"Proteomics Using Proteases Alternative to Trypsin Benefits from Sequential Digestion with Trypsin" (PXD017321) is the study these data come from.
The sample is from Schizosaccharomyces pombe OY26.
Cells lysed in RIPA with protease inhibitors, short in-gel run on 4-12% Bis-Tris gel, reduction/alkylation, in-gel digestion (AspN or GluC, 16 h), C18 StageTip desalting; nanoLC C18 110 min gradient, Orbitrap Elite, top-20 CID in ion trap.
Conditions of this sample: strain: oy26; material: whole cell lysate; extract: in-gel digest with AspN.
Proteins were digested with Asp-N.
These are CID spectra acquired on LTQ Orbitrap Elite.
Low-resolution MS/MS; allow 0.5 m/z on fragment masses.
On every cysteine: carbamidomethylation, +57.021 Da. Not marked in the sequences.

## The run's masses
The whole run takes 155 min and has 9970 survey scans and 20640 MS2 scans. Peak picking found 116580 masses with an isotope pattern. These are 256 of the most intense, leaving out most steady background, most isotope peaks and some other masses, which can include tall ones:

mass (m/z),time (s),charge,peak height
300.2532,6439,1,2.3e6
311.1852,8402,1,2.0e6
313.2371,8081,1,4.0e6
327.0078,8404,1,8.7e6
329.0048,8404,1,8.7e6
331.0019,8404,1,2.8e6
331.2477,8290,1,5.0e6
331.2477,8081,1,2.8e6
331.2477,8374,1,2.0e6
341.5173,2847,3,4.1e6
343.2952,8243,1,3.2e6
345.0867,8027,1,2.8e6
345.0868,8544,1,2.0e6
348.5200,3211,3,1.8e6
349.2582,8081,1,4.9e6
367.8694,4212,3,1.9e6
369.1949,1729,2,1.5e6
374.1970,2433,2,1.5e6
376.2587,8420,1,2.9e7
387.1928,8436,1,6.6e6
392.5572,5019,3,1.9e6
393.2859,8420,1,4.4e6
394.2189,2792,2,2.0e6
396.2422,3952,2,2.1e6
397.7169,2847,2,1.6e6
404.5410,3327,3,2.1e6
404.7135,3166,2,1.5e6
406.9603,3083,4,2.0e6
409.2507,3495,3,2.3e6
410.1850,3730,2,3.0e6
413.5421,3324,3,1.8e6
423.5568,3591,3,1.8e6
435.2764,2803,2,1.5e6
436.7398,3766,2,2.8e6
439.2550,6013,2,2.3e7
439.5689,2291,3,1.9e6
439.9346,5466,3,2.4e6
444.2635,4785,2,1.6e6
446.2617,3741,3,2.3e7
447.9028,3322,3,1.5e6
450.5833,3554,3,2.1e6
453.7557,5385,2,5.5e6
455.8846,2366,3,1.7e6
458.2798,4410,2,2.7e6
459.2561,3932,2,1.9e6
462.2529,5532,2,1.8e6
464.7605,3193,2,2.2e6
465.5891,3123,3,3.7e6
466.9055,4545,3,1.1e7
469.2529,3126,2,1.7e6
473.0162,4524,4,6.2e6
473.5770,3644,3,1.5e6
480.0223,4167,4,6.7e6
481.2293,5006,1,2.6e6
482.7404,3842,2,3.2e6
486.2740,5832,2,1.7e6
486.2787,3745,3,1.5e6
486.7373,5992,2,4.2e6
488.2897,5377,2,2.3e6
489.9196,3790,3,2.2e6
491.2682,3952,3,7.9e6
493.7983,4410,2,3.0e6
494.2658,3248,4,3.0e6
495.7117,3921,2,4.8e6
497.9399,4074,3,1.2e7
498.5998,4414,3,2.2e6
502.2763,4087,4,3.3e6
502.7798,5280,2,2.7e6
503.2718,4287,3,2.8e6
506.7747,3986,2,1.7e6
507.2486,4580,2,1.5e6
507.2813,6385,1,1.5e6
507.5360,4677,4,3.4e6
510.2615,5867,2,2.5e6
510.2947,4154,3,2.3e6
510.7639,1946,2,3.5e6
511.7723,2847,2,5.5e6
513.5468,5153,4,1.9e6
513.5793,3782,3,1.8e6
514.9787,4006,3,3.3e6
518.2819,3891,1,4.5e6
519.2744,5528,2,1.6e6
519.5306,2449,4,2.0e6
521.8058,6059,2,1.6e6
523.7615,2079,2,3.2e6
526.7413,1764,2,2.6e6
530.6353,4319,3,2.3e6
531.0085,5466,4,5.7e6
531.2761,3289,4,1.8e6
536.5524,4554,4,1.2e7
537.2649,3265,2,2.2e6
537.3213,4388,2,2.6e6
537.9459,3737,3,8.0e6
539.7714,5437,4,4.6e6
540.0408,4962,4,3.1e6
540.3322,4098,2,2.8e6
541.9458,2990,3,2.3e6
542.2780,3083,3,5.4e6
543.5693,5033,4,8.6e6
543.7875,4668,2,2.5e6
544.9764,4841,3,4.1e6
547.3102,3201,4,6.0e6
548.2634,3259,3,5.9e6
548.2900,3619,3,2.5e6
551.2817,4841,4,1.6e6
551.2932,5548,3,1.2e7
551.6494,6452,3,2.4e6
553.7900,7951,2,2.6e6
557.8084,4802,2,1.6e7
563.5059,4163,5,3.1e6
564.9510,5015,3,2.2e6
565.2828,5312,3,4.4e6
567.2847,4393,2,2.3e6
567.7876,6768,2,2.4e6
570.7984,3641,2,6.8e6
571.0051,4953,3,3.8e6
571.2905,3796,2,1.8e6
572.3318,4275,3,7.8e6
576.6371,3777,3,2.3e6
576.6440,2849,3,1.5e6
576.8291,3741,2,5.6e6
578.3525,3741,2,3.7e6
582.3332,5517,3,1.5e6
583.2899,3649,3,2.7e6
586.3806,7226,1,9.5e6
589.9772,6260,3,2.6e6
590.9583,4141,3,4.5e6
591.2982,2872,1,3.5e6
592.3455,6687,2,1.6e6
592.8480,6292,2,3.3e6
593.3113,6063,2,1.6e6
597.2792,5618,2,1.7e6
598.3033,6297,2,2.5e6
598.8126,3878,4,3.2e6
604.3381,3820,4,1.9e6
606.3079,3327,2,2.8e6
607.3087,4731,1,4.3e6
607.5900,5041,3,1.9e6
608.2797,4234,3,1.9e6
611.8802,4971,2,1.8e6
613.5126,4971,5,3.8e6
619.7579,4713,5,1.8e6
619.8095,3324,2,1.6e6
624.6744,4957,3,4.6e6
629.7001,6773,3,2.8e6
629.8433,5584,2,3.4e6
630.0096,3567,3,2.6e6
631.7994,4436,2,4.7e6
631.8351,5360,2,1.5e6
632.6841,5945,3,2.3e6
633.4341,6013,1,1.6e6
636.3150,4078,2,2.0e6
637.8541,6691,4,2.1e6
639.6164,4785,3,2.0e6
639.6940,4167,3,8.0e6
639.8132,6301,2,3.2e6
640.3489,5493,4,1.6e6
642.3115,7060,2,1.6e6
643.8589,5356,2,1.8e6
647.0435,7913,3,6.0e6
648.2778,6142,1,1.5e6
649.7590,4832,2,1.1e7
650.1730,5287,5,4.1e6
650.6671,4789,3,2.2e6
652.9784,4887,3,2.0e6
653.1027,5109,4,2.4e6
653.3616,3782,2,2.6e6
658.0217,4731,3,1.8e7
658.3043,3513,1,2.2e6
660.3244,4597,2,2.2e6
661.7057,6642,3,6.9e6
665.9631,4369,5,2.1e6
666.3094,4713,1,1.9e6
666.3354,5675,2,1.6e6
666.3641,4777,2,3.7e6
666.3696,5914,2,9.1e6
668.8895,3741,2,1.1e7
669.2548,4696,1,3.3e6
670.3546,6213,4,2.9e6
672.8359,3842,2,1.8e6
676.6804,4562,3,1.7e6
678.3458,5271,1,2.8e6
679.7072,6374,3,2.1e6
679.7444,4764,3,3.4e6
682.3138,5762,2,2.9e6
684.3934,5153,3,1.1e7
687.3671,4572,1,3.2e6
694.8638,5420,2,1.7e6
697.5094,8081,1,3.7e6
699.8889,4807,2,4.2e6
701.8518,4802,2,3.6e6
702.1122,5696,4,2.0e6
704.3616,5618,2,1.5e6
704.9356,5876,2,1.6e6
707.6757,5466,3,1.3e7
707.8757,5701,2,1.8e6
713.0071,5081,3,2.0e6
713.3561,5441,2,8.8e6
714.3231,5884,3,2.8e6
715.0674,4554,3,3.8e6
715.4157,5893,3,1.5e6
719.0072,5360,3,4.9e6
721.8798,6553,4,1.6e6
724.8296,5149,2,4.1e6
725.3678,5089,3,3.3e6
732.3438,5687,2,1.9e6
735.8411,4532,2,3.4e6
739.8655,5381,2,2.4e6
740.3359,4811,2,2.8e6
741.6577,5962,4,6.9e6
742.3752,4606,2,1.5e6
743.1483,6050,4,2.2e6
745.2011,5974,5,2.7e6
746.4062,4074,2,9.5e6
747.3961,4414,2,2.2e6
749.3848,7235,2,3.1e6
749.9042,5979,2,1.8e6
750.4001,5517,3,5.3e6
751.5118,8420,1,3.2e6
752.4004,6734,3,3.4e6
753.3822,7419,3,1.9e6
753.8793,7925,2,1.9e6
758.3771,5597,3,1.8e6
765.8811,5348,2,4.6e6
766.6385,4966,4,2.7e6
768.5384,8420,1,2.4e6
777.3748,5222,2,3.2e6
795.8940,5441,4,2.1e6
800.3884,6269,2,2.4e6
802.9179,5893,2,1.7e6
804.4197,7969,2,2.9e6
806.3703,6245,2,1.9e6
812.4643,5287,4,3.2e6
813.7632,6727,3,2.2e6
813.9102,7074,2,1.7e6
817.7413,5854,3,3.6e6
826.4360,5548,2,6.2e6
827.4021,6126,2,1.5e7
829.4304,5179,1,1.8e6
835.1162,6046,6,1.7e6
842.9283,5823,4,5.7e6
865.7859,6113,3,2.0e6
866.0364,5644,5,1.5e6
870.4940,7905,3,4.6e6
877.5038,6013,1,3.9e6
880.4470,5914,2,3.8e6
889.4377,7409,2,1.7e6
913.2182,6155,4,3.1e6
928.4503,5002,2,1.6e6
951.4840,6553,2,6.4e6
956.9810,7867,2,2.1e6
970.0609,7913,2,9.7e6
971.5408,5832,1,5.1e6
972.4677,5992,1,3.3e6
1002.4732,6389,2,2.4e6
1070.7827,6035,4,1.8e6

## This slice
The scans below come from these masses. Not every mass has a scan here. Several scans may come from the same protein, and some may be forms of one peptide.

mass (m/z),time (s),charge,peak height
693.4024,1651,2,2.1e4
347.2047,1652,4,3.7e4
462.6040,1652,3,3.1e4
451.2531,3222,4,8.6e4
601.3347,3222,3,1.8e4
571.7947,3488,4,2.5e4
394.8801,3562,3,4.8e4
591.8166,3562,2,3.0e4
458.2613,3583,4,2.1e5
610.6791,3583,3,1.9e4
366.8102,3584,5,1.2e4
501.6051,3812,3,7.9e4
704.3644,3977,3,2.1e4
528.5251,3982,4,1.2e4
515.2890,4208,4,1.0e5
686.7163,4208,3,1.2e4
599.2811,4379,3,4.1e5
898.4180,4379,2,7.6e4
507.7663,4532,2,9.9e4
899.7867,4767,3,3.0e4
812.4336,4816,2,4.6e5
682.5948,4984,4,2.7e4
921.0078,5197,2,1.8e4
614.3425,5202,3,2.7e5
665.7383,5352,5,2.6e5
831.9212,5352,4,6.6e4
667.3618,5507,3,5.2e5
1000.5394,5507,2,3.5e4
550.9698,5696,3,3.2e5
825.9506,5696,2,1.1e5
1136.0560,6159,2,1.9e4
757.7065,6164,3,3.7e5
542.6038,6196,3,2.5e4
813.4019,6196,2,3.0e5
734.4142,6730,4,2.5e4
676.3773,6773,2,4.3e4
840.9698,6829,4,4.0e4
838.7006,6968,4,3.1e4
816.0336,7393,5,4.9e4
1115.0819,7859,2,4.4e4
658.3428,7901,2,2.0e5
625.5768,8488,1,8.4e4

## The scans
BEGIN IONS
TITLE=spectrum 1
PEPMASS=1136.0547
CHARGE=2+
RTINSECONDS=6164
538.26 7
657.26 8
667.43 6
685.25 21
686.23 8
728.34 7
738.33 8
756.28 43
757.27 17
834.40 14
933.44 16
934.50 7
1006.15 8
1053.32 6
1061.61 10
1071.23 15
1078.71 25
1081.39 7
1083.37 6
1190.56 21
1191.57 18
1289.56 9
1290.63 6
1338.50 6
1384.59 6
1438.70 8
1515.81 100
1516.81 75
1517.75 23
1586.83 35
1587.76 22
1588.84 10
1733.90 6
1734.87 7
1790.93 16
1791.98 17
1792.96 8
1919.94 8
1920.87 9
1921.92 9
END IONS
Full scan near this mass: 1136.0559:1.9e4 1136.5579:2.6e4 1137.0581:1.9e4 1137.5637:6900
Matches:
- DHVEGFAPEVAWVTRAGTSEL (very strong)
Source protein: Putative proline--tRNA ligase C19C7.06 (prs1, O60155)
Matched peaks: 538.26 b5, 657.26 a6, 667.43 b6-H2O, 685.25 b6, 686.23 b6 iso1, 728.34 a7, 738.33 b7-H2O, 756.28 b7, 757.27 b7 iso1, 834.40 y8, 933.44 y9, 934.50 y9 iso1, 1006.15 b19²⁺, 1061.61 b20-H2O²⁺, 1078.71 y20²⁺, 1081.39 b10, 1190.56 y11, 1191.57 y11 iso1, 1289.56 y12, 1290.63 y12 iso1, 1338.50 b12, 1515.81 y14, 1516.81 y14 iso1, 1586.83 y15, 1587.76 y15 iso1, 1733.90 y16, 1734.87 y16 iso1, 1790.93 y17, 1791.98 y17 iso1, 1919.94 y18, 1920.87 y18 iso1

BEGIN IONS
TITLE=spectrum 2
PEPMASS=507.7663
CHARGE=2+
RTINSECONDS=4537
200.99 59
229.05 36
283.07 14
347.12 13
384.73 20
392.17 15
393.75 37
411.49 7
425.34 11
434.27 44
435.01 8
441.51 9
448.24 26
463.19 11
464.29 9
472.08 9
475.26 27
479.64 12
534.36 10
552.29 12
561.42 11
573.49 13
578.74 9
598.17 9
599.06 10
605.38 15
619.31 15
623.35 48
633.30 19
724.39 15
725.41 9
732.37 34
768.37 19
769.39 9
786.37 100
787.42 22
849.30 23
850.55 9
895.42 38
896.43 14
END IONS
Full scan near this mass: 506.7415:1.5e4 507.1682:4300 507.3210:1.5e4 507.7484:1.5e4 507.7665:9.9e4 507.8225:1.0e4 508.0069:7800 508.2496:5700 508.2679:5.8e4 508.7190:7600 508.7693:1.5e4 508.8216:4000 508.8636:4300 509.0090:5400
Matches:
- DLYARIYT (very strong)
Source protein: Putative proline--tRNA ligase C19C7.06 (prs1, O60155)
Matched peaks: 200.99 a2, 229.05 b2, 283.07 y2, 392.17 b3, 393.75 y6²⁺, 448.24 b7²⁺, 463.19 b4, 552.29 y4, 619.31 b5, 623.35 y5, 732.37 b6, 768.37 y6-H2O, 786.37 y6, 787.42 y6 iso1, 895.42 b7, 896.43 b7 iso1

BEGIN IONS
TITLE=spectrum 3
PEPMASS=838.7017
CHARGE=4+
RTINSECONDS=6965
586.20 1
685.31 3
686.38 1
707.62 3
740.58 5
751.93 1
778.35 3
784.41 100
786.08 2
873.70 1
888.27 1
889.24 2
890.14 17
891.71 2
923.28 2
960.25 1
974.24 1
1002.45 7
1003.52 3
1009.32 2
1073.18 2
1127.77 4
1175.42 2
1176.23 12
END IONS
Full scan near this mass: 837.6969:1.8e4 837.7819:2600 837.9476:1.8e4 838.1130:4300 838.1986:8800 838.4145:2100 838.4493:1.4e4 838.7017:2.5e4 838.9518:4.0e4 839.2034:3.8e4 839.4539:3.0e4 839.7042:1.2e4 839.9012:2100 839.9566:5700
Matches:
- DLVEEVFGIPPTDVGIFSVNKENASKVHVVL (weak)
Source protein: Putative proline--tRNA ligase C19C7.06 (prs1, O60155), if the peptide is right
Matched peaks: 685.31 b6, 686.38 b6 iso1, 784.41 y22³⁺, 890.14 y25³⁺, 1002.45 b9, 1003.52 b9 iso1, 1175.42 y22²⁺

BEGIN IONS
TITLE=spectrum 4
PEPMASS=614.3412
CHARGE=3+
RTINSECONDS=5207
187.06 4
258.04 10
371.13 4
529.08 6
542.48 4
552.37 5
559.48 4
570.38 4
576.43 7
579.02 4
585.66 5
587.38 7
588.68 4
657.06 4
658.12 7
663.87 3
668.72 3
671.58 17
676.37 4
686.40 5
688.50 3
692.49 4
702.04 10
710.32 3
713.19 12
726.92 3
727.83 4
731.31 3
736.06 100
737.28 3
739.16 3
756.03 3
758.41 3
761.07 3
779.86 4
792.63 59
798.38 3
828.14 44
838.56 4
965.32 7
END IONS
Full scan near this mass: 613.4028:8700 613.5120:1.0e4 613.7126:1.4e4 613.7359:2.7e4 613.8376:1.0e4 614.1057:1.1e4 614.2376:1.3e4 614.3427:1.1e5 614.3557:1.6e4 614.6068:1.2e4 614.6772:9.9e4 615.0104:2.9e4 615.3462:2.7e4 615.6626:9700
Matches:
- DAAIENAALIGITVRKDA (strong)
Source protein: Putative proline--tRNA ligase C19C7.06 (prs1, O60155)
Matched peaks: 258.04 b3, 371.13 b4, 671.58 y13²⁺, 736.06 y14²⁺, 792.63 y15²⁺, 828.14 y16²⁺

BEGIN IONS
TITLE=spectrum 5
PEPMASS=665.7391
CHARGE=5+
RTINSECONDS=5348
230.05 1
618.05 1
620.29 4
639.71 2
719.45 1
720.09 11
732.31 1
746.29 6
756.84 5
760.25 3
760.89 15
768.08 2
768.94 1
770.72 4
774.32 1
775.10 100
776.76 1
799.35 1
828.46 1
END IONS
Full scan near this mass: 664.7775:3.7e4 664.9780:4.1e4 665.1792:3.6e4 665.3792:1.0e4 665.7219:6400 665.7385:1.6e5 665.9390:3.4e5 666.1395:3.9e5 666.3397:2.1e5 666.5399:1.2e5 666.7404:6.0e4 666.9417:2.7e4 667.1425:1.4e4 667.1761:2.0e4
Matches:
- DLRAYTPGYKFSHWEMKGVPLRLEYGPN (weak)
Source protein: Putative proline--tRNA ligase C19C7.06 (prs1, O60155), if the peptide is right
Matched peaks: 720.09 b6

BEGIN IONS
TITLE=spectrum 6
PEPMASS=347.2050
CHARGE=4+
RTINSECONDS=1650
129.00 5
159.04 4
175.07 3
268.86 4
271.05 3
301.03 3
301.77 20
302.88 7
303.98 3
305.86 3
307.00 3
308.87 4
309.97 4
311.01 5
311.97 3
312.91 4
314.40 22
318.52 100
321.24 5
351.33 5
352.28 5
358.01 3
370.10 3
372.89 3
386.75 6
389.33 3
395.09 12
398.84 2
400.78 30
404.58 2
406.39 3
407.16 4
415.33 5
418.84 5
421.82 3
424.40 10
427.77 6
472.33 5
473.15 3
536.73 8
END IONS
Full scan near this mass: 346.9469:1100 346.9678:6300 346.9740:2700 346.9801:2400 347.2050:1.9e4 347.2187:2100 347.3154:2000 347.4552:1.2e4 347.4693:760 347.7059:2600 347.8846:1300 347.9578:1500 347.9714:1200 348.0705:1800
Matches:
- DAKKNQVTAVRR (very strong)
Source protein: Putative proline--tRNA ligase C19C7.06 (prs1, O60155)
Matched peaks: 159.04 a2, 175.07 y1, 301.77 y5²⁺, 400.78 y10³⁺, 424.40 y11³⁺, 536.73 y9²⁺

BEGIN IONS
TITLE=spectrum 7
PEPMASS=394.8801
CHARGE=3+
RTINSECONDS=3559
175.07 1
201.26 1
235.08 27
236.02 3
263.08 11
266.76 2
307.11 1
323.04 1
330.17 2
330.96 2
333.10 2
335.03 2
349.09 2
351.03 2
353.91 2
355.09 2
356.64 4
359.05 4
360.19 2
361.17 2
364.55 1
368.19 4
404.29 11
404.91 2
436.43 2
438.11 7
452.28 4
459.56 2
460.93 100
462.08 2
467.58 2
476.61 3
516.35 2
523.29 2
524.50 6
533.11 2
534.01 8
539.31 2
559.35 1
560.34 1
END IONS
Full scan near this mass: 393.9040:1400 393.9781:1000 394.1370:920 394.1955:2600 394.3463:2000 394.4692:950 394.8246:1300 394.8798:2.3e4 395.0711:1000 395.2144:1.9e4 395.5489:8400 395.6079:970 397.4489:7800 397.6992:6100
Matches:
- DFIRQYKNV (very strong)
Source protein: Dihydrolipoyllysine-residue acetyltransferase component of pyruvate dehydrogenase complex, mitochondrial (lat1, O59816)
Matched peaks: 235.08 a2, 263.08 b2, 404.29 y6²⁺, 460.93 y7²⁺, 523.29 y4

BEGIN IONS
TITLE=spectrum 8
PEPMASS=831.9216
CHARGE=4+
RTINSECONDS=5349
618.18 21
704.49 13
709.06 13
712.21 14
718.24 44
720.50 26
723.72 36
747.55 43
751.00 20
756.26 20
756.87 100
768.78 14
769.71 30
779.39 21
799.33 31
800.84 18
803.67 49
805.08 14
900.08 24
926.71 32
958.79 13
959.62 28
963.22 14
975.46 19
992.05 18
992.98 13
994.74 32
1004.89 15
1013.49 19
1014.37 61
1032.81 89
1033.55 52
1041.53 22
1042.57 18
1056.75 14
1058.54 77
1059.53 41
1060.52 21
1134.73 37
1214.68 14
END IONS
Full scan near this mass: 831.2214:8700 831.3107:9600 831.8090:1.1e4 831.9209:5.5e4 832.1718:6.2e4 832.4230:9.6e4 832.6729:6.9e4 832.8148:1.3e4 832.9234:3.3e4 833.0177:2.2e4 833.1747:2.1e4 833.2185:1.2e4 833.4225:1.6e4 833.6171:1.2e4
Matches:
- DLRAYTPGYKFSHWEMKGVPLRLEYGPN (strong)
Source protein: Putative proline--tRNA ligase C19C7.06 (prs1, O60155)
Matched peaks: 618.18 b15³⁺, 704.49 b17³⁺, 720.50 b6, 723.72 b18³⁺, 926.71 b15²⁺, 992.05 b16²⁺, 1032.81 b26³⁺ or y26³⁺, 1041.53 y9-NH3, 1042.57 y9-NH3 iso1, 1058.54 y9, 1059.53 y9 iso1, 1214.68 y11

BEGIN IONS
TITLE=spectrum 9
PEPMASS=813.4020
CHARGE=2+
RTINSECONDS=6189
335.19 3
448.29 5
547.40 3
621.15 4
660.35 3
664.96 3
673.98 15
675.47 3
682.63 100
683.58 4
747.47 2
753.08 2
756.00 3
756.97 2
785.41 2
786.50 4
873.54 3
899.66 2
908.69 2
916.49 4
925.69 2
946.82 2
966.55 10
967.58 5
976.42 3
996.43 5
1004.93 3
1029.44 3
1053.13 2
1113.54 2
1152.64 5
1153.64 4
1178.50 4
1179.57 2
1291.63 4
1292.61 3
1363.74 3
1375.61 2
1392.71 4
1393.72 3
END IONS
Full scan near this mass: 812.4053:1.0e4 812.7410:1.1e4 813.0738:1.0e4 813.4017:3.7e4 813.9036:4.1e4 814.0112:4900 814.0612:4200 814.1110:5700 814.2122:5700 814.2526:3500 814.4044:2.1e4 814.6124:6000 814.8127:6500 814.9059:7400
Matches:
- DFPNWYQQVLTKS (very strong)
Source protein: Putative proline--tRNA ligase C19C7.06 (prs1, O60155)
Matched peaks: 335.19 y3, 448.29 y4, 547.40 y5, 660.35 b5, 675.47 y6, 682.63 y11²⁺, 756.00 y12²⁺, 785.41 y7-H2O, 786.50 y7-NH3, 966.55 y8, 967.58 y8 iso1, 1152.64 y9, 1153.64 y9 iso1, 1178.50 b9, 1179.57 b9 iso1, 1291.63 b10, 1292.61 b10 iso1, 1363.74 y11, 1375.61 b11-NH3, 1392.71 b11, 1393.72 b11 iso1

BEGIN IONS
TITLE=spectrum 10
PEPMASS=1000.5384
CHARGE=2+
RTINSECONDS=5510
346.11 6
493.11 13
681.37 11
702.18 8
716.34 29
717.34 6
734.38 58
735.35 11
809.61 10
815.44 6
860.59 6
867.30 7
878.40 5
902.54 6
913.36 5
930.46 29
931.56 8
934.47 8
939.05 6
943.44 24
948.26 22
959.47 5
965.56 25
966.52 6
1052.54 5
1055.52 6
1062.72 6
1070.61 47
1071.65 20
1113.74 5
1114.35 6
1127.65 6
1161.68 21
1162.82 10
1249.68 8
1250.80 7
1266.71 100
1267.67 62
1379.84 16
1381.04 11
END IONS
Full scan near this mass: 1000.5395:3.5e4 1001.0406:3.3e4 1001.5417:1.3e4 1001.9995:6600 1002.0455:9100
Matches:
- DTFEKIPVPLNNLEKGVS (strong)
Source protein: Putative proline--tRNA ligase C19C7.06 (prs1, O60155)
Matched peaks: 346.11 b3-H2O, 493.11 b4, 681.37 y13-H2O²⁺, 716.34 b6-H2O, 734.38 b6, 735.35 b6 iso1, 860.59 y8, 902.54 a8, 913.36 b8-NH3, 930.46 b8, 931.56 b8 iso1, 943.44 y17²⁺, 948.26 b17²⁺, 1052.54 y10-H2O, 1070.61 y10, 1071.65 y10 iso1, 1249.68 y12-NH3, 1250.80 y12-NH3 iso1, 1266.71 y12, 1267.67 y12 iso1, 1379.84 y13

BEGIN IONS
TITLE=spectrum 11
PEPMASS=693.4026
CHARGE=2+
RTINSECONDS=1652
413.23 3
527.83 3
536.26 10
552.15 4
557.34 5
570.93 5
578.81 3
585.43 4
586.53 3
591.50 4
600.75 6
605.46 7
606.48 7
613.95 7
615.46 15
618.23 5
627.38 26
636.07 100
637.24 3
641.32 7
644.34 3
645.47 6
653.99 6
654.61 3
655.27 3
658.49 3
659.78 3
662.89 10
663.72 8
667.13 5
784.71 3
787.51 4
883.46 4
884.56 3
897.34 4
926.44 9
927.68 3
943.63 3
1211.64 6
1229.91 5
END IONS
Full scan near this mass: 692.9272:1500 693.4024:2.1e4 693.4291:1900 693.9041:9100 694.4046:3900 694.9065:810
Matches:
- DAKKNQVTAVRR (very strong)
Source protein: Putative proline--tRNA ligase C19C7.06 (prs1, O60155)
Matched peaks: 413.23 y3-NH3, 536.26 y9²⁺, 557.34 b5, 585.43 y5-NH3, 627.38 y11-H2O²⁺ or y11-NH3²⁺, 636.07 y11²⁺, 926.44 y8-NH3, 943.63 y8, 1211.64 b11

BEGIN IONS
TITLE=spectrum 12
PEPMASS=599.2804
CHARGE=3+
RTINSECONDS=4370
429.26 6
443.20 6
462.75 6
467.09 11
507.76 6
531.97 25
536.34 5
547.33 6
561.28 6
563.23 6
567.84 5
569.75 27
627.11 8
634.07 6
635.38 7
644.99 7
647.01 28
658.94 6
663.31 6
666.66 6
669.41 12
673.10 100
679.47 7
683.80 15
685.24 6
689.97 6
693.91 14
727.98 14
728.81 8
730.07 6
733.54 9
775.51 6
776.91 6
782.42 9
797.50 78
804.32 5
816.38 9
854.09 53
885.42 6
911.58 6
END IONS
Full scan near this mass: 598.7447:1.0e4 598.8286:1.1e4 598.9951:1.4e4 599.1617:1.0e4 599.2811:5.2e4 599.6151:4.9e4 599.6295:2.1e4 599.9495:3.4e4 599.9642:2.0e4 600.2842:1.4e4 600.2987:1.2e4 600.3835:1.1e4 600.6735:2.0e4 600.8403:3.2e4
Matches:
- DQERNEIEGFCSKLA (very strong)
Source protein: Putative proline--tRNA ligase C19C7.06 (prs1, O60155)
Matched peaks: 443.20 b7²⁺, 507.76 b8²⁺, 531.97 b13³⁺, 536.34 b9²⁺, 569.75 b14³⁺, 689.97 b11²⁺, 733.54 b12²⁺, 776.91 y13²⁺, 782.42 y7, 797.50 b13²⁺, 854.09 b14²⁺, 885.42 b7, 911.58 y8

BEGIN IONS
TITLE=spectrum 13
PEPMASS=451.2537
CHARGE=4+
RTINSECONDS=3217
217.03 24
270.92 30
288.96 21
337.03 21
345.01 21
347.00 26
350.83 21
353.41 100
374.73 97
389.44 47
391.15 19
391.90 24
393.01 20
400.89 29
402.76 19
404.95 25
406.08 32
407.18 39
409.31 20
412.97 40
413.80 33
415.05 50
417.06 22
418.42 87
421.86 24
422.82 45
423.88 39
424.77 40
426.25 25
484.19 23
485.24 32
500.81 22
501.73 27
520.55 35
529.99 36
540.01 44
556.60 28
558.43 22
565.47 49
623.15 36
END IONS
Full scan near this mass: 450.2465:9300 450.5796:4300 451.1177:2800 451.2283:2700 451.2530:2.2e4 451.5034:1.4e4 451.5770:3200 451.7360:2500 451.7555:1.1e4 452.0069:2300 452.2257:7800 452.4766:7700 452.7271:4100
Matches:
- DKKSVDEAELTKLKPT (very strong)
Source protein: SRP-independent targeting protein 3 homolog (pho88, O42940)
Matched peaks: 217.03 y2, 500.81 y9²⁺, 501.73 b9²⁺, 520.55 y14³⁺, 558.43 b10²⁺ or b5, 565.47 y10²⁺, 623.15 y11²⁺

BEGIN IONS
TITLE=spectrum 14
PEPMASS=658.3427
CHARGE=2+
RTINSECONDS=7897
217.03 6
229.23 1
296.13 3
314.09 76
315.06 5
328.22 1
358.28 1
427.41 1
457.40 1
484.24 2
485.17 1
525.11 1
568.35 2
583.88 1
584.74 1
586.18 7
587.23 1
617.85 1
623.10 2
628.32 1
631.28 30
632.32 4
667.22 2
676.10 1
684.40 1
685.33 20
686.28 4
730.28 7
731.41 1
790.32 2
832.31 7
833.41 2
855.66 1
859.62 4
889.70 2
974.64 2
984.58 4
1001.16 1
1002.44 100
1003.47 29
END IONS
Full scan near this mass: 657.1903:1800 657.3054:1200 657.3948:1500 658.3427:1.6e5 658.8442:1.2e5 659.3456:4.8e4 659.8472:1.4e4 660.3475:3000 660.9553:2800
Matches:
- DLVEEVFGIPPT (very strong)
Source protein: Putative proline--tRNA ligase C19C7.06 (prs1, O60155)
Matched peaks: 217.03 y2, 296.13 y3-H2O, 314.09 y3, 484.24 y5, 586.18 b5, 587.23 b5 iso1, 631.28 y6, 632.32 y6 iso1, 667.22 b6-H2O, 685.33 b6, 686.28 b6 iso1, 730.28 y7, 731.41 y7 iso1, 832.31 b7, 833.41 b7 iso1, 984.58 b9-H2O, 1002.44 b9, 1003.47 b9 iso1

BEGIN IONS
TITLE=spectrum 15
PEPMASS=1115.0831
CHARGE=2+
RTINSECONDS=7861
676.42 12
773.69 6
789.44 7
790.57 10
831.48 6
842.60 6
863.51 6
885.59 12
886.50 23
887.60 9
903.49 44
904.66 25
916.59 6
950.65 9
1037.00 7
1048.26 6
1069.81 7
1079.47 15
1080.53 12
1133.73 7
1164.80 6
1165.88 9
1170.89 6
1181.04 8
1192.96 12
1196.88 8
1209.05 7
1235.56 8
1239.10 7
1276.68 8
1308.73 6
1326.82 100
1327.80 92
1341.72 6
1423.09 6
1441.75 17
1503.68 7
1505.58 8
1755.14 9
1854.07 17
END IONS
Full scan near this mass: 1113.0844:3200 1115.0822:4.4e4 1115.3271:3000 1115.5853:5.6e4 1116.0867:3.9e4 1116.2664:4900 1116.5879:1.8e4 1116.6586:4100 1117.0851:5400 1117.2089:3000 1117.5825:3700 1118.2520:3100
Matches:
- DQFTAIINPPQACILAVGTTV (weak)
Source protein: Dihydrolipoyllysine-residue acetyltransferase component of pyruvate dehydrogenase complex, mitochondrial (lat1, O59816), if the peptide is right
Matched peaks: 676.42 b6, 773.69 y8, 789.44 b7, 885.59 b8-H2O, 886.50 b8-NH3, 887.60 b8-NH3 iso1, 903.49 b8, 904.66 b8 iso1, 916.59 y9-NH3, 1079.47 b10-H2O, 1080.53 b10-H2O iso1, 1308.73 y13-H2O, 1326.82 y13, 1327.80 y13 iso1

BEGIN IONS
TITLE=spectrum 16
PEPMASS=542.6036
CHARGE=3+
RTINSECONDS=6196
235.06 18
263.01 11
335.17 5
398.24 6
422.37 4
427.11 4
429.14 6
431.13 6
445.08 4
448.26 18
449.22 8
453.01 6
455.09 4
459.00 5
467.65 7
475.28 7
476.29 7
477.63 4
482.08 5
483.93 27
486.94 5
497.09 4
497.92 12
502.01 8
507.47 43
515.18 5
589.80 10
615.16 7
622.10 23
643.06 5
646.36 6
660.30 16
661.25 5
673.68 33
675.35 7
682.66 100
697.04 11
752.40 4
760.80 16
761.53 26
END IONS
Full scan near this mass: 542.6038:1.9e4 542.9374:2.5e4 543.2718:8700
Same neutral mass as scan 9, in a different charge state and at about the same time. The peaks in common include that scan's b5, y3, y4, y6 and y11²⁺.
Matches:
- DFPNWYQQVLTKS (very strong)
Source protein: Putative proline--tRNA ligase C19C7.06 (prs1, O60155)
Matched peaks: 235.06 a2, 263.01 b2, 335.17 y3, 448.26 y4, 483.93 y8²⁺, 589.80 b9²⁺, 646.36 b10²⁺, 660.30 b5, 661.25 b5 iso1, 675.35 y6, 682.66 y11²⁺, 697.04 b11²⁺, 760.80 b12²⁺

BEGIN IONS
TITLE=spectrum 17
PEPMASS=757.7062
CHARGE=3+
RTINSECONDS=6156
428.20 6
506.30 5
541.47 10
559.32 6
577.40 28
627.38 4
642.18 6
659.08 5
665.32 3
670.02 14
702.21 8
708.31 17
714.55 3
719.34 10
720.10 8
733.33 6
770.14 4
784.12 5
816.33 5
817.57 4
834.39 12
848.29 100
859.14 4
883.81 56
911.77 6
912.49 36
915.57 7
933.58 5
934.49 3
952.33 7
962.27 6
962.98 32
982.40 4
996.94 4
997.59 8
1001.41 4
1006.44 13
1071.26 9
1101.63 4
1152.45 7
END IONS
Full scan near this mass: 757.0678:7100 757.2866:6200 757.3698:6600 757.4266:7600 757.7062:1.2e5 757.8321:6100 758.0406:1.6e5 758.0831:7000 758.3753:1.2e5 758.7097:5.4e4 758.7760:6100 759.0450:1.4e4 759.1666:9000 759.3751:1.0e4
The same neutral mass as scan 1, in a different charge state and at about the same time. The peaks in common include that scan's b19²⁺, y8 and y9.
Matches:
- DHVEGFAPEVAWVTRAGTSEL (very strong)
Source protein: Putative proline--tRNA ligase C19C7.06 (prs1, O60155)
Matched peaks: 506.30 y5, 541.47 b10²⁺, 559.32 y6-H2O, 670.02 b12²⁺, 708.31 b20-H2O³⁺ or b20-NH3³⁺, 719.34 b13²⁺ or y20³⁺, 733.33 y7, 816.33 y8-H2O, 834.39 y8, 848.29 b15²⁺, 883.81 b16²⁺, 933.58 y9, 934.49 y9 iso1, 982.40 b9, 996.94 b19-H2O²⁺, 1006.44 b19²⁺, 1152.45 b11

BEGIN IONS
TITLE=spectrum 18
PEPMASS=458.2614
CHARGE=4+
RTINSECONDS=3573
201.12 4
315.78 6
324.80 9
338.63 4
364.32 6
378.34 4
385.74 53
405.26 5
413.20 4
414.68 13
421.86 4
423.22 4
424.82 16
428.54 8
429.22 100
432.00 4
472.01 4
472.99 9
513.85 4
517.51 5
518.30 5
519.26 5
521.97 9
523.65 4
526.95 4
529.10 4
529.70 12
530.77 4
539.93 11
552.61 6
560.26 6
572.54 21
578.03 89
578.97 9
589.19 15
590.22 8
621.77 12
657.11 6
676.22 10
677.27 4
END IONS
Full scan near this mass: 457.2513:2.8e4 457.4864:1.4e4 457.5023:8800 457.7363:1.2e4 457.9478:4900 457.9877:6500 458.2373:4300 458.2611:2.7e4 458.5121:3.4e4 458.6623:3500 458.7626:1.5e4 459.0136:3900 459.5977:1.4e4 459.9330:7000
Matches:
- DRVFASPLARKLAEEK (very strong)
Source protein: Dihydrolipoyllysine-residue acetyltransferase component of pyruvate dehydrogenase complex, mitochondrial (lat1, O59816)
Matched peaks: 385.74 y10³⁺, 405.26 y3, 414.68 y11³⁺ or b11³⁺, 472.99 y8²⁺, 518.30 b4, 529.70 y9²⁺, 572.54 y15³⁺, 578.03 y10²⁺, 589.19 y5 or b5, 621.77 y11²⁺ or b11²⁺, 676.22 b6, 677.27 b6 iso1

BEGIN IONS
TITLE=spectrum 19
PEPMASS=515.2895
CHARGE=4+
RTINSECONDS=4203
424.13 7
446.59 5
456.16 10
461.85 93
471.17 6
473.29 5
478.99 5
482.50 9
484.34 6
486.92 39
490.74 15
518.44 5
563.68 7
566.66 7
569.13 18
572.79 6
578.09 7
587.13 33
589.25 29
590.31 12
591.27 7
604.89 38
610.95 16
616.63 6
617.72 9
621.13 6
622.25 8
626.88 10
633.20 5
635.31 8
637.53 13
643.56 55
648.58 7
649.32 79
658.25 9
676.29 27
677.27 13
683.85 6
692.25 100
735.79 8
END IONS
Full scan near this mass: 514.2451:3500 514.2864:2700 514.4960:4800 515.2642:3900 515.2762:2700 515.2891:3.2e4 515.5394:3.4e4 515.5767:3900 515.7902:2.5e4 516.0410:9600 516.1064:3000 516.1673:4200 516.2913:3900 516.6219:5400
Relative to scan 18, this peptide measures about 228.11 Da heavier. The peaks in common include scan 18's b6. Moved by the same mass, divided by the ion's charge: that scan's y3 to 633.20 (y5 here), y8²⁺ to 587.13 (y10²⁺ here), y9²⁺ to 643.56 (y11²⁺ here), y10²⁺ to 692.25 (y12²⁺ here), y10³⁺ to 461.85 (y12³⁺ here).
Matches:
- DRVFASPLARKLAEEKDL (very strong)
Source protein: Dihydrolipoyllysine-residue acetyltransferase component of pyruvate dehydrogenase complex, mitochondrial (lat1, O59816)
Matched peaks: 461.85 y12³⁺, 490.74 y13³⁺, 587.13 y10²⁺, 589.25 b5, 590.31 b5 iso1, 604.89 b16³⁺, 633.20 y5, 643.56 y11²⁺, 658.25 b6-H2O, 676.29 b6, 677.27 b6 iso1, 692.25 y12²⁺

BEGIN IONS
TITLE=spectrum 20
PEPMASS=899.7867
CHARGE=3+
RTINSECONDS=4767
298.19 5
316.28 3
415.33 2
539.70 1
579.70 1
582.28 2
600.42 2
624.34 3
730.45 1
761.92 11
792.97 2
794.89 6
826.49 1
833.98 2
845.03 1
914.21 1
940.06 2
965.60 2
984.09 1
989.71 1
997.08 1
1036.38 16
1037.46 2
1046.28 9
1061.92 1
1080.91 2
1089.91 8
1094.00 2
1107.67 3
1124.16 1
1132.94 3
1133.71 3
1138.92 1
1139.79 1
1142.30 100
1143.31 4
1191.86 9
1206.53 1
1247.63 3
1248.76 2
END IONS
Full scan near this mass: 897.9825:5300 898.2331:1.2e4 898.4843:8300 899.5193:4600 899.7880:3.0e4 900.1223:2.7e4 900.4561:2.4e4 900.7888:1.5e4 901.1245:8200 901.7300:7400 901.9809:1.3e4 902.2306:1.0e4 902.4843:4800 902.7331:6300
Matches:
- DTVVPDSTSEKGFKVAPIMKCTLSS (strong)
Source protein: Dihydrolipoyllysine-residue acetyltransferase component of pyruvate dehydrogenase complex, mitochondrial (lat1, O59816)
Matched peaks: 298.19 b3-H2O, 316.28 b3, 761.92 y21³⁺, 794.89 y22³⁺, 1036.38 y19²⁺ or y9, 1094.00 y20²⁺, 1107.67 y10, 1142.30 y21²⁺, 1191.86 y22²⁺

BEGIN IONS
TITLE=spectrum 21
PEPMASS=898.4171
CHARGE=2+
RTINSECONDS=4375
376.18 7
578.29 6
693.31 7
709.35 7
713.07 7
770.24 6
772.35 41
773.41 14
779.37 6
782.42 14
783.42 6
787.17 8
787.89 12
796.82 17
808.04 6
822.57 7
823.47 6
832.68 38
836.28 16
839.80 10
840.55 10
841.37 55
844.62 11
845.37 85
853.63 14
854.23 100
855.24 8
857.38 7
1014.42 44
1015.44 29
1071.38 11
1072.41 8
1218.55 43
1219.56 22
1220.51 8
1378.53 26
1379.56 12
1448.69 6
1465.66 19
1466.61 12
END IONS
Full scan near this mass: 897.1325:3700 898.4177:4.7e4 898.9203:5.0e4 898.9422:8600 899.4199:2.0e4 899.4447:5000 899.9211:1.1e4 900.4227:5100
Matches:
- DQERNEIEGFCSKLA (very strong)
Source protein: Putative proline--tRNA ligase C19C7.06 (prs1, O60155)
Matched peaks: 578.29 y5, 772.35 b6, 773.41 b6 iso1, 782.42 y7, 783.42 y7 iso1, 841.37 y14²⁺, 854.23 b14²⁺, 857.38 a7, 1014.42 b8, 1015.44 b8 iso1, 1071.38 b9, 1072.41 b9 iso1, 1218.55 b10, 1219.56 b10 iso1, 1378.53 b11, 1379.56 b11 iso1, 1448.69 b12-NH3, 1465.66 b12, 1466.61 b12 iso1

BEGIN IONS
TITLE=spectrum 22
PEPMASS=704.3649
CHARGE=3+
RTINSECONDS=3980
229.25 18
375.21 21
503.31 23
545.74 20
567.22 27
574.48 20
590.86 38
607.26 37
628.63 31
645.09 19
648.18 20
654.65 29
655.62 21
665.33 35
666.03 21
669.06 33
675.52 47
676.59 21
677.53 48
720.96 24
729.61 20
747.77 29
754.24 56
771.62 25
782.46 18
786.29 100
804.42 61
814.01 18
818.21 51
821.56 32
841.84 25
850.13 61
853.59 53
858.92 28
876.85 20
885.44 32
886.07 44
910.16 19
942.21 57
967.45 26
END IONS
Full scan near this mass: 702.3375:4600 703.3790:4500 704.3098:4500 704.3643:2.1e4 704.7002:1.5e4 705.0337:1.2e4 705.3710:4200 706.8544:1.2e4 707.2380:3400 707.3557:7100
Matches:
- DLLAKIQTNM[+15.9949]YETAKAER (very strong)
Source protein: Putative proline--tRNA ligase C19C7.06 (prs1, O60155)
Matched peaks: 229.25 b2, 375.21 y3, 503.31 y4, 567.22 y14³⁺, 574.48 y5, 590.86 y15³⁺, 628.63 y16³⁺, 654.65 b11²⁺ or b6, 665.33 y11²⁺, 675.52 y6, 676.59 y6 iso1, 729.61 y12²⁺, 782.46 b7, 786.29 y13²⁺, 804.42 y7, 850.13 y14²⁺, 885.44 y15²⁺, 942.21 y16²⁺, 967.45 y8

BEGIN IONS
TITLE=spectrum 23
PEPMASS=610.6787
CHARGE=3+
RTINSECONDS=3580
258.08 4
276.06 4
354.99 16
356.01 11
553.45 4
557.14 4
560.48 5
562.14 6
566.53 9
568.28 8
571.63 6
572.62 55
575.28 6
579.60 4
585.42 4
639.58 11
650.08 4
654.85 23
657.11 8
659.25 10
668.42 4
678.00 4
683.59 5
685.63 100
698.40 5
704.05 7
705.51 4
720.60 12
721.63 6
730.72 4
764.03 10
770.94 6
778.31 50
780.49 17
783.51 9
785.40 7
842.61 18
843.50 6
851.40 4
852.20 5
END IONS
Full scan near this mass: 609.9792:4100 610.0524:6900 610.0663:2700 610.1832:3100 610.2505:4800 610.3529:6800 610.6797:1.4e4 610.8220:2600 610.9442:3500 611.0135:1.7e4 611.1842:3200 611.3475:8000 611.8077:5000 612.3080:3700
Matches:
- DRVFASPLARKLAEEK (strong)
Source protein: Dihydrolipoyllysine-residue acetyltransferase component of pyruvate dehydrogenase complex, mitochondrial (lat1, O59816)
Matched peaks: 258.08 y2-H2O, 276.06 y2, 566.53 y15-H2O³⁺, 572.62 y15³⁺, 657.11 y12²⁺, 659.25 b6-NH3, 678.00 b12²⁺, 778.31 b14²⁺, 842.61 b15²⁺

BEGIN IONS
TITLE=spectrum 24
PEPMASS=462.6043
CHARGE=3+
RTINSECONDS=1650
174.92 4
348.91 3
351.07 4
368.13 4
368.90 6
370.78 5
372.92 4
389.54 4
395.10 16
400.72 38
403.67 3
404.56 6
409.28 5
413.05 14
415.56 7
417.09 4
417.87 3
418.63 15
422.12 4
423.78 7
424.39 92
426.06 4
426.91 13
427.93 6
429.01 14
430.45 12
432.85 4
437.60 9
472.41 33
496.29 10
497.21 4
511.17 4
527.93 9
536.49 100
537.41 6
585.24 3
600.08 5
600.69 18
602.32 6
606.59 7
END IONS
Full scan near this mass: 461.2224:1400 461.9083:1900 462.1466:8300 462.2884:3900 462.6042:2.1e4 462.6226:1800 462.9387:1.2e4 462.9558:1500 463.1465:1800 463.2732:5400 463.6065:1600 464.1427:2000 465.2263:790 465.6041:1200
The same neutral mass as scan 6, in a different charge state and at about the same time. Recurring here: that scan's y9²⁺, y10³⁺ and y11³⁺.
Matches:
- DAKKNQVTAVRR (very strong)
Source protein: Putative proline--tRNA ligase C19C7.06 (prs1, O60155)
Matched peaks: 400.72 y10³⁺, 424.39 y11³⁺, 430.45 y3, 472.41 y8²⁺, 536.49 y9²⁺, 600.69 y10²⁺, 602.32 y5

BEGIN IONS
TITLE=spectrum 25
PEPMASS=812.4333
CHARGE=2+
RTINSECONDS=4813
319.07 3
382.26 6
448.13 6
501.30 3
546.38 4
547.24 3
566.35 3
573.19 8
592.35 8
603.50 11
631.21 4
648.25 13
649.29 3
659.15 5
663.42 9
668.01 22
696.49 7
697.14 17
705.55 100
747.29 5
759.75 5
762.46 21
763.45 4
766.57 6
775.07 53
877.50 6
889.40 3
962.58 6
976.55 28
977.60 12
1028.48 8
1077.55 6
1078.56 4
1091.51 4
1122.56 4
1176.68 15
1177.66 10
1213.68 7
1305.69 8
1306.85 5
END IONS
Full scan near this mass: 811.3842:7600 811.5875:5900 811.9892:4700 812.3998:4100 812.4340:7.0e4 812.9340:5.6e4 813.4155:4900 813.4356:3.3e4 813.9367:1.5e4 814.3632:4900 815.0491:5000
Matches:
- DVPVGKPLAVTVENEG (very strong)
Source protein: Dihydrolipoyllysine-residue acetyltransferase component of pyruvate dehydrogenase complex, mitochondrial (lat1, O59816)
Matched peaks: 319.07 y3, 448.13 y4, 547.24 y5, 631.21 y6-NH3, 648.25 y6, 649.29 y6 iso1, 696.49 y14-H2O²⁺, 705.55 y14²⁺, 747.29 y7, 775.07 b15²⁺, 877.50 b9, 976.55 b10, 977.60 b10 iso1, 1028.48 y10, 1077.55 b11, 1078.56 b11 iso1, 1176.68 b12, 1177.66 b12 iso1, 1213.68 y12, 1305.69 b13, 1306.85 b13 iso1

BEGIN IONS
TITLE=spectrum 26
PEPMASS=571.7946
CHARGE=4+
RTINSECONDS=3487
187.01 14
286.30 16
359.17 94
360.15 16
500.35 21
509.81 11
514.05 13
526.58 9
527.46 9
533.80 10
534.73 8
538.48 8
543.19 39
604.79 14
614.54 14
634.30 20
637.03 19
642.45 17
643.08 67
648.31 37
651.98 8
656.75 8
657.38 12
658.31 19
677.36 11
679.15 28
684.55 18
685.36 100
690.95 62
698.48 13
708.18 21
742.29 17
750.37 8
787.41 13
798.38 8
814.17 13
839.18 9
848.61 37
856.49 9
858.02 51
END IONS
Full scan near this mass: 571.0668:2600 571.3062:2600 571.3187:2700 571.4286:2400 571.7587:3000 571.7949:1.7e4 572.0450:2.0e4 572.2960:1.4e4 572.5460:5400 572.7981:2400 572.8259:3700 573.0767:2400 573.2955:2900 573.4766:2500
Matches:
- DVQTGKKLFTLHEESPDPSR (very strong)
Source protein: Transcriptional repressor tup11 (tup11, Q09715)
Matched peaks: 187.01 a2, 286.30 y5²⁺, 359.17 y3, 360.15 y3 iso1, 527.46 y9²⁺, 543.19 b14³⁺, 614.54 y16³⁺, 634.30 y11²⁺, 643.08 b17³⁺, 648.31 y17³⁺, 658.31 y6, 685.36 b12²⁺, 690.95 y18³⁺, 708.18 y12²⁺, 787.41 y7, 814.17 b14²⁺, 848.61 b15-H2O²⁺

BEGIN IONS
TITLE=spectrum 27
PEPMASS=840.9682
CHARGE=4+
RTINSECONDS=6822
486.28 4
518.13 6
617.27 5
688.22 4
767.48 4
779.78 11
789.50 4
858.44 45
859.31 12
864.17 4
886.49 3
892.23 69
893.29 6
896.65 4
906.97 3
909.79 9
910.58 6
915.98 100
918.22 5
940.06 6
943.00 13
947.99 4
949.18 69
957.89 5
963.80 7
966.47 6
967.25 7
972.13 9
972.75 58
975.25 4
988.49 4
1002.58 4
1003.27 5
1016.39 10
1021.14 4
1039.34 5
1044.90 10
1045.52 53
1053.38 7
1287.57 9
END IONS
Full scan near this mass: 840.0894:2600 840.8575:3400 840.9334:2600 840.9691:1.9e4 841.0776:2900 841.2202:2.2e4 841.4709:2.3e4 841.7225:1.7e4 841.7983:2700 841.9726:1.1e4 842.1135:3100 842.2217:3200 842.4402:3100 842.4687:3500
Matches:
- DISMAVATPSGLITPVIRNTHALGLAEISTLAK (strong)
Source protein: Dihydrolipoyllysine-residue acetyltransferase component of pyruvate dehydrogenase complex, mitochondrial (lat1, O59816)
Matched peaks: 518.13 b5, 617.27 b6, 688.22 b7, 789.50 b8, 858.44 y25³⁺, 886.49 b9, 892.23 y26³⁺, 909.79 y27-H2O³⁺, 915.98 y27³⁺, 1016.39 y30³⁺, 1044.90 y31³⁺ or y20-NH3²⁺, 1053.38 y20²⁺

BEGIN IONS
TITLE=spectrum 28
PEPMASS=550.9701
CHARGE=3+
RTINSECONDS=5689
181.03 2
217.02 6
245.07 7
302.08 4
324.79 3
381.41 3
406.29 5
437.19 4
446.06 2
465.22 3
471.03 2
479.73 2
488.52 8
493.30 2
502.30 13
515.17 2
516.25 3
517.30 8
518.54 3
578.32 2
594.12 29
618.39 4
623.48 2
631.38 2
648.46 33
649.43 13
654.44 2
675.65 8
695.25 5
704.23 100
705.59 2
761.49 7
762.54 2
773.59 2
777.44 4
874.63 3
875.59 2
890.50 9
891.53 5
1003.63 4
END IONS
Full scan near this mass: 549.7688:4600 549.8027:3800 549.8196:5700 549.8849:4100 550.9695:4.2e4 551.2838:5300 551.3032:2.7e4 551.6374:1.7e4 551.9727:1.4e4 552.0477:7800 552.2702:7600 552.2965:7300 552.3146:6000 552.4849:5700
Matches:
- DEGYLAKILIETGTK (very strong)
Source protein: Dihydrolipoyllysine-residue acetyltransferase component of pyruvate dehydrogenase complex, mitochondrial (lat1, O59816)
Matched peaks: 245.07 b2, 302.08 b3, 324.79 y6²⁺, 381.41 y7²⁺, 406.29 y4, 446.06 b8²⁺, 465.22 b4, 502.30 b9²⁺ or y9²⁺, 517.30 y5-H2O, 578.32 b5, 594.12 y11²⁺, 648.46 y6, 675.65 y12²⁺, 704.23 y13²⁺, 761.49 y7, 762.54 y7 iso1, 777.44 b7, 874.63 y8, 890.50 b8, 891.53 b8 iso1, 1003.63 b9

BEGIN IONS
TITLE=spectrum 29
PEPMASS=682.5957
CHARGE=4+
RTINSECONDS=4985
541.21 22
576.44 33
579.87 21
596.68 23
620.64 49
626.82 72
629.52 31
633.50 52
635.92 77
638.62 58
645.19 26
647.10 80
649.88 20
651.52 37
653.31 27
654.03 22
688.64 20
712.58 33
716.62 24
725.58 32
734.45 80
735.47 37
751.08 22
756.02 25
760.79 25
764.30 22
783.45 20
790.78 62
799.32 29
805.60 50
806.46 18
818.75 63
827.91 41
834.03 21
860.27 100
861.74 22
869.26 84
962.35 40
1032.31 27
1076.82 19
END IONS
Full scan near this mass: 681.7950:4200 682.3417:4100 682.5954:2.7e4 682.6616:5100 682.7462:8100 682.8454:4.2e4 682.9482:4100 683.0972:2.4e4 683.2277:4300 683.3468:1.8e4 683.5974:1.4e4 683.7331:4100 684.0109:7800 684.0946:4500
Matches:
- DDLKLVEHQEVSNGATWASALQSTK (strong)
Source protein: Putative proline--tRNA ligase C19C7.06 (prs1, O60155)
Matched peaks: 576.44 y5, 579.87 b16³⁺, 654.03 b11²⁺, 688.64 b12-H2O²⁺ or b19-H2O³⁺, 734.45 y7, 735.47 y7 iso1, 756.02 b21³⁺, 760.79 y15²⁺, 805.60 y8, 806.46 y8 iso1, 818.75 b15²⁺, 869.26 b16²⁺, 962.35 b17²⁺, 1076.82 b20²⁺

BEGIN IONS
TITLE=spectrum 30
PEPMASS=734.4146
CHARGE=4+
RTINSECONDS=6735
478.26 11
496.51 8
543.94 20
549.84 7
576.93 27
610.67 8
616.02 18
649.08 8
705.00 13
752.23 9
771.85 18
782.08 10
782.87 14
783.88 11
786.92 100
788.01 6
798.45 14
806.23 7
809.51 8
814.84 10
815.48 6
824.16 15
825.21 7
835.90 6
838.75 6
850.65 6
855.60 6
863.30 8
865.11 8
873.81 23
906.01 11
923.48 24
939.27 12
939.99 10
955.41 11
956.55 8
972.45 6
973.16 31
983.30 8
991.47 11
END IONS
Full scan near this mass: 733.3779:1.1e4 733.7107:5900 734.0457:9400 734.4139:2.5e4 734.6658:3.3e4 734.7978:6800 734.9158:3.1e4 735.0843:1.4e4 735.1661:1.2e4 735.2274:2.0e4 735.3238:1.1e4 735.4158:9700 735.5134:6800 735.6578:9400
Matches:
- DDKGLKLPPAIALVQSVVVPCGITNKTT (strong)
Source protein: Putative proline--tRNA ligase C19C7.06 (prs1, O60155)
Matched peaks: 478.26 b14³⁺, 496.51 y9²⁺, 616.02 b18³⁺, 824.16 b16²⁺, 873.81 b17²⁺, 923.48 b18²⁺, 972.45 b19²⁺, 991.47 y9

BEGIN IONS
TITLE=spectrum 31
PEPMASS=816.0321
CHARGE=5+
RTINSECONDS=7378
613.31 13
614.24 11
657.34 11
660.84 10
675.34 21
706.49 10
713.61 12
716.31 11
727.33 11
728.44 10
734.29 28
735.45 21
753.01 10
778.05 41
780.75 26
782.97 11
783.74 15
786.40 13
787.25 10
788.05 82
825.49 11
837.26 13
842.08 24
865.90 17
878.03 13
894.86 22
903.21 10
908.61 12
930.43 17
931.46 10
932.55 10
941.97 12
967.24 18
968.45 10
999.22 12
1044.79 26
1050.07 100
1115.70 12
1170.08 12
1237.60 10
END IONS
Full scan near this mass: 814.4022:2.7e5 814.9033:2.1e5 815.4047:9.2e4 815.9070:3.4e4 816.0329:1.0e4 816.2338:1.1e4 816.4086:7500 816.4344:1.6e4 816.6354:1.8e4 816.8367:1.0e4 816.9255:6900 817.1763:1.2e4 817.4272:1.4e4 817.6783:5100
Matches:
- DTFEKIPVPLNNLEKGVSDLLAKIQTNMYETAKAER (strong)
Source protein: Putative proline--tRNA ligase C19C7.06 (prs1, O60155)
Matched peaks: 657.34 y6-H2O or y11²⁺, 675.34 y6, 716.31 b6-H2O, 734.29 b6, 778.05 y13²⁺, 786.40 y7-H2O, 865.90 y23³⁺, 930.43 b8, 931.46 b8 iso1, 967.24 y8, 1237.60 b11-NH3

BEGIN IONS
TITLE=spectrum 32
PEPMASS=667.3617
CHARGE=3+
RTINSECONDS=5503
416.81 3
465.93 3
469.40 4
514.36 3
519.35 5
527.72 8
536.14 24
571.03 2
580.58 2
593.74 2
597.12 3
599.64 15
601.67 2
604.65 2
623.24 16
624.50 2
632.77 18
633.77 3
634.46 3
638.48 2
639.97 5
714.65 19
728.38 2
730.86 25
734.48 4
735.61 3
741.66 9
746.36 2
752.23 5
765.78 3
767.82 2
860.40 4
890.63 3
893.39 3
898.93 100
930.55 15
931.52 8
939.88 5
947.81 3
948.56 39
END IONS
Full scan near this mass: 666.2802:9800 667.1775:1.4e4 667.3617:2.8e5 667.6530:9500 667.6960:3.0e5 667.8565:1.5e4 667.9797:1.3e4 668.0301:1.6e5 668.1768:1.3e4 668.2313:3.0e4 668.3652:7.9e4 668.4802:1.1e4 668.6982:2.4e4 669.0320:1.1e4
Matches:
- DTFEKIPVPLNNLEKGVS (very strong)
Source protein: Putative proline--tRNA ligase C19C7.06 (prs1, O60155)
Matched peaks: 514.36 b9²⁺, 519.35 y5, 536.14 y10²⁺, 571.03 b10²⁺, 599.64 b16³⁺, 632.77 b17³⁺, 734.48 b6, 741.66 b13²⁺, 898.93 b16²⁺, 930.55 b8, 931.52 b8 iso1

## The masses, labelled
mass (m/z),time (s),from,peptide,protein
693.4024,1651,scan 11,DAKKNQVTAVRR,prs1
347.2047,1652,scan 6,DAKKNQVTAVRR,prs1
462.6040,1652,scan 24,DAKKNQVTAVRR,prs1
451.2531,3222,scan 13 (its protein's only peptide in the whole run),DKKSVDEAELTKLKPT,pho88 (rests on one peptide)
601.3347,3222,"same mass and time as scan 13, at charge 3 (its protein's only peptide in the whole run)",DKKSVDEAELTKLKPT,pho88 (rests on one peptide)
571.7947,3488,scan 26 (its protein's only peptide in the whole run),DVQTGKKLFTLHEESPDPSR,tup11 (rests on one peptide)
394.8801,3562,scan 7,DFIRQYKNV,lat1
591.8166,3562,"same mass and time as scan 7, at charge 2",DFIRQYKNV,lat1
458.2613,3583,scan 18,DRVFASPLARKLAEEK,lat1
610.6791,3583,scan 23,DRVFASPLARKLAEEK,lat1
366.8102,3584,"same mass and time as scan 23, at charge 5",DRVFASPLARKLAEEK,lat1
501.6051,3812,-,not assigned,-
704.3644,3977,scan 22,DLLAKIQTNM[+15.9949]YETAKAER,prs1
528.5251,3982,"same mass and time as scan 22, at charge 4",DLLAKIQTNM[+15.9949]YETAKAER,prs1
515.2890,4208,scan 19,DRVFASPLARKLAEEKDL,lat1
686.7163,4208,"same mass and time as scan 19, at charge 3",DRVFASPLARKLAEEKDL,lat1
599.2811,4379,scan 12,DQERNEIEGFCSKLA,prs1
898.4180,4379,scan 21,DQERNEIEGFCSKLA,prs1
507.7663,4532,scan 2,DLYARIYT,prs1
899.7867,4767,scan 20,DTVVPDSTSEKGFKVAPIMKCTLSS,lat1
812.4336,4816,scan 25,DVPVGKPLAVTVENEG,lat1
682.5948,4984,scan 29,DDLKLVEHQEVSNGATWASALQSTK,prs1
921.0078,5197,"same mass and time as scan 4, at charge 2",DAAIENAALIGITVRKDA,prs1
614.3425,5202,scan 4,DAAIENAALIGITVRKDA,prs1
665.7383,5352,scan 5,DLRAYTPGYKFSHWEMKGVPLRLEYGPN (uncertain),"prs1, if the peptide is right"
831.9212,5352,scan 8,DLRAYTPGYKFSHWEMKGVPLRLEYGPN,prs1
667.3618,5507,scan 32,DTFEKIPVPLNNLEKGVS,prs1
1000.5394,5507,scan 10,DTFEKIPVPLNNLEKGVS,prs1
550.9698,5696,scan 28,DEGYLAKILIETGTK,lat1
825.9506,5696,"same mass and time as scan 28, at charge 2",DEGYLAKILIETGTK,lat1
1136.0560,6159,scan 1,DHVEGFAPEVAWVTRAGTSEL,prs1
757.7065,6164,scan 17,DHVEGFAPEVAWVTRAGTSEL,prs1
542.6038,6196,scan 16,DFPNWYQQVLTKS,prs1
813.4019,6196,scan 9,DFPNWYQQVLTKS,prs1
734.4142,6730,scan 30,DDKGLKLPPAIALVQSVVVPCGITNKTT,prs1
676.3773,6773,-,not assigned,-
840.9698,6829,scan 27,DISMAVATPSGLITPVIRNTHALGLAEISTLAK,lat1
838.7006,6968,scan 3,DLVEEVFGIPPTDVGIFSVNKENASKVHVVL (uncertain),"prs1, if the peptide is right"
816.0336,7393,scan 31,DTFEKIPVPLNNLEKGVSDLLAKIQTNMYETAKAER,prs1
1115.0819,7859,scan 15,DQFTAIINPPQACILAVGTTV (uncertain),"lat1, if the peptide is right"
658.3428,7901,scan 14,DLVEEVFGIPPT,prs1
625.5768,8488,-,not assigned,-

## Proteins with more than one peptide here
- Scans 1, 2, 4, 6, 8, 9, 10, 11, 12, 14, 16, 17, 21, 22, 24, 29, 30, 31 and 32: 13 peptides of Putative proline--tRNA ligase C19C7.06 (prs1, O60155). These scans cover residues 16-40, 96-107, 196-226, 283-303, 382-389, 486-528 and 541-616 of its 716 residues. Scans 3 and 5 may belong here too.
- Scans 7, 18, 19, 20, 23, 25, 27 and 28: 7 peptides of Dihydrolipoyllysine-residue acetyltransferase component of pyruvate dehydrogenase complex, mitochondrial (lat1, O59816). These scans cover residues 103-133, 184-201, 336-377 and 430-454 of its 483 residues. Scan 15 may belong here too.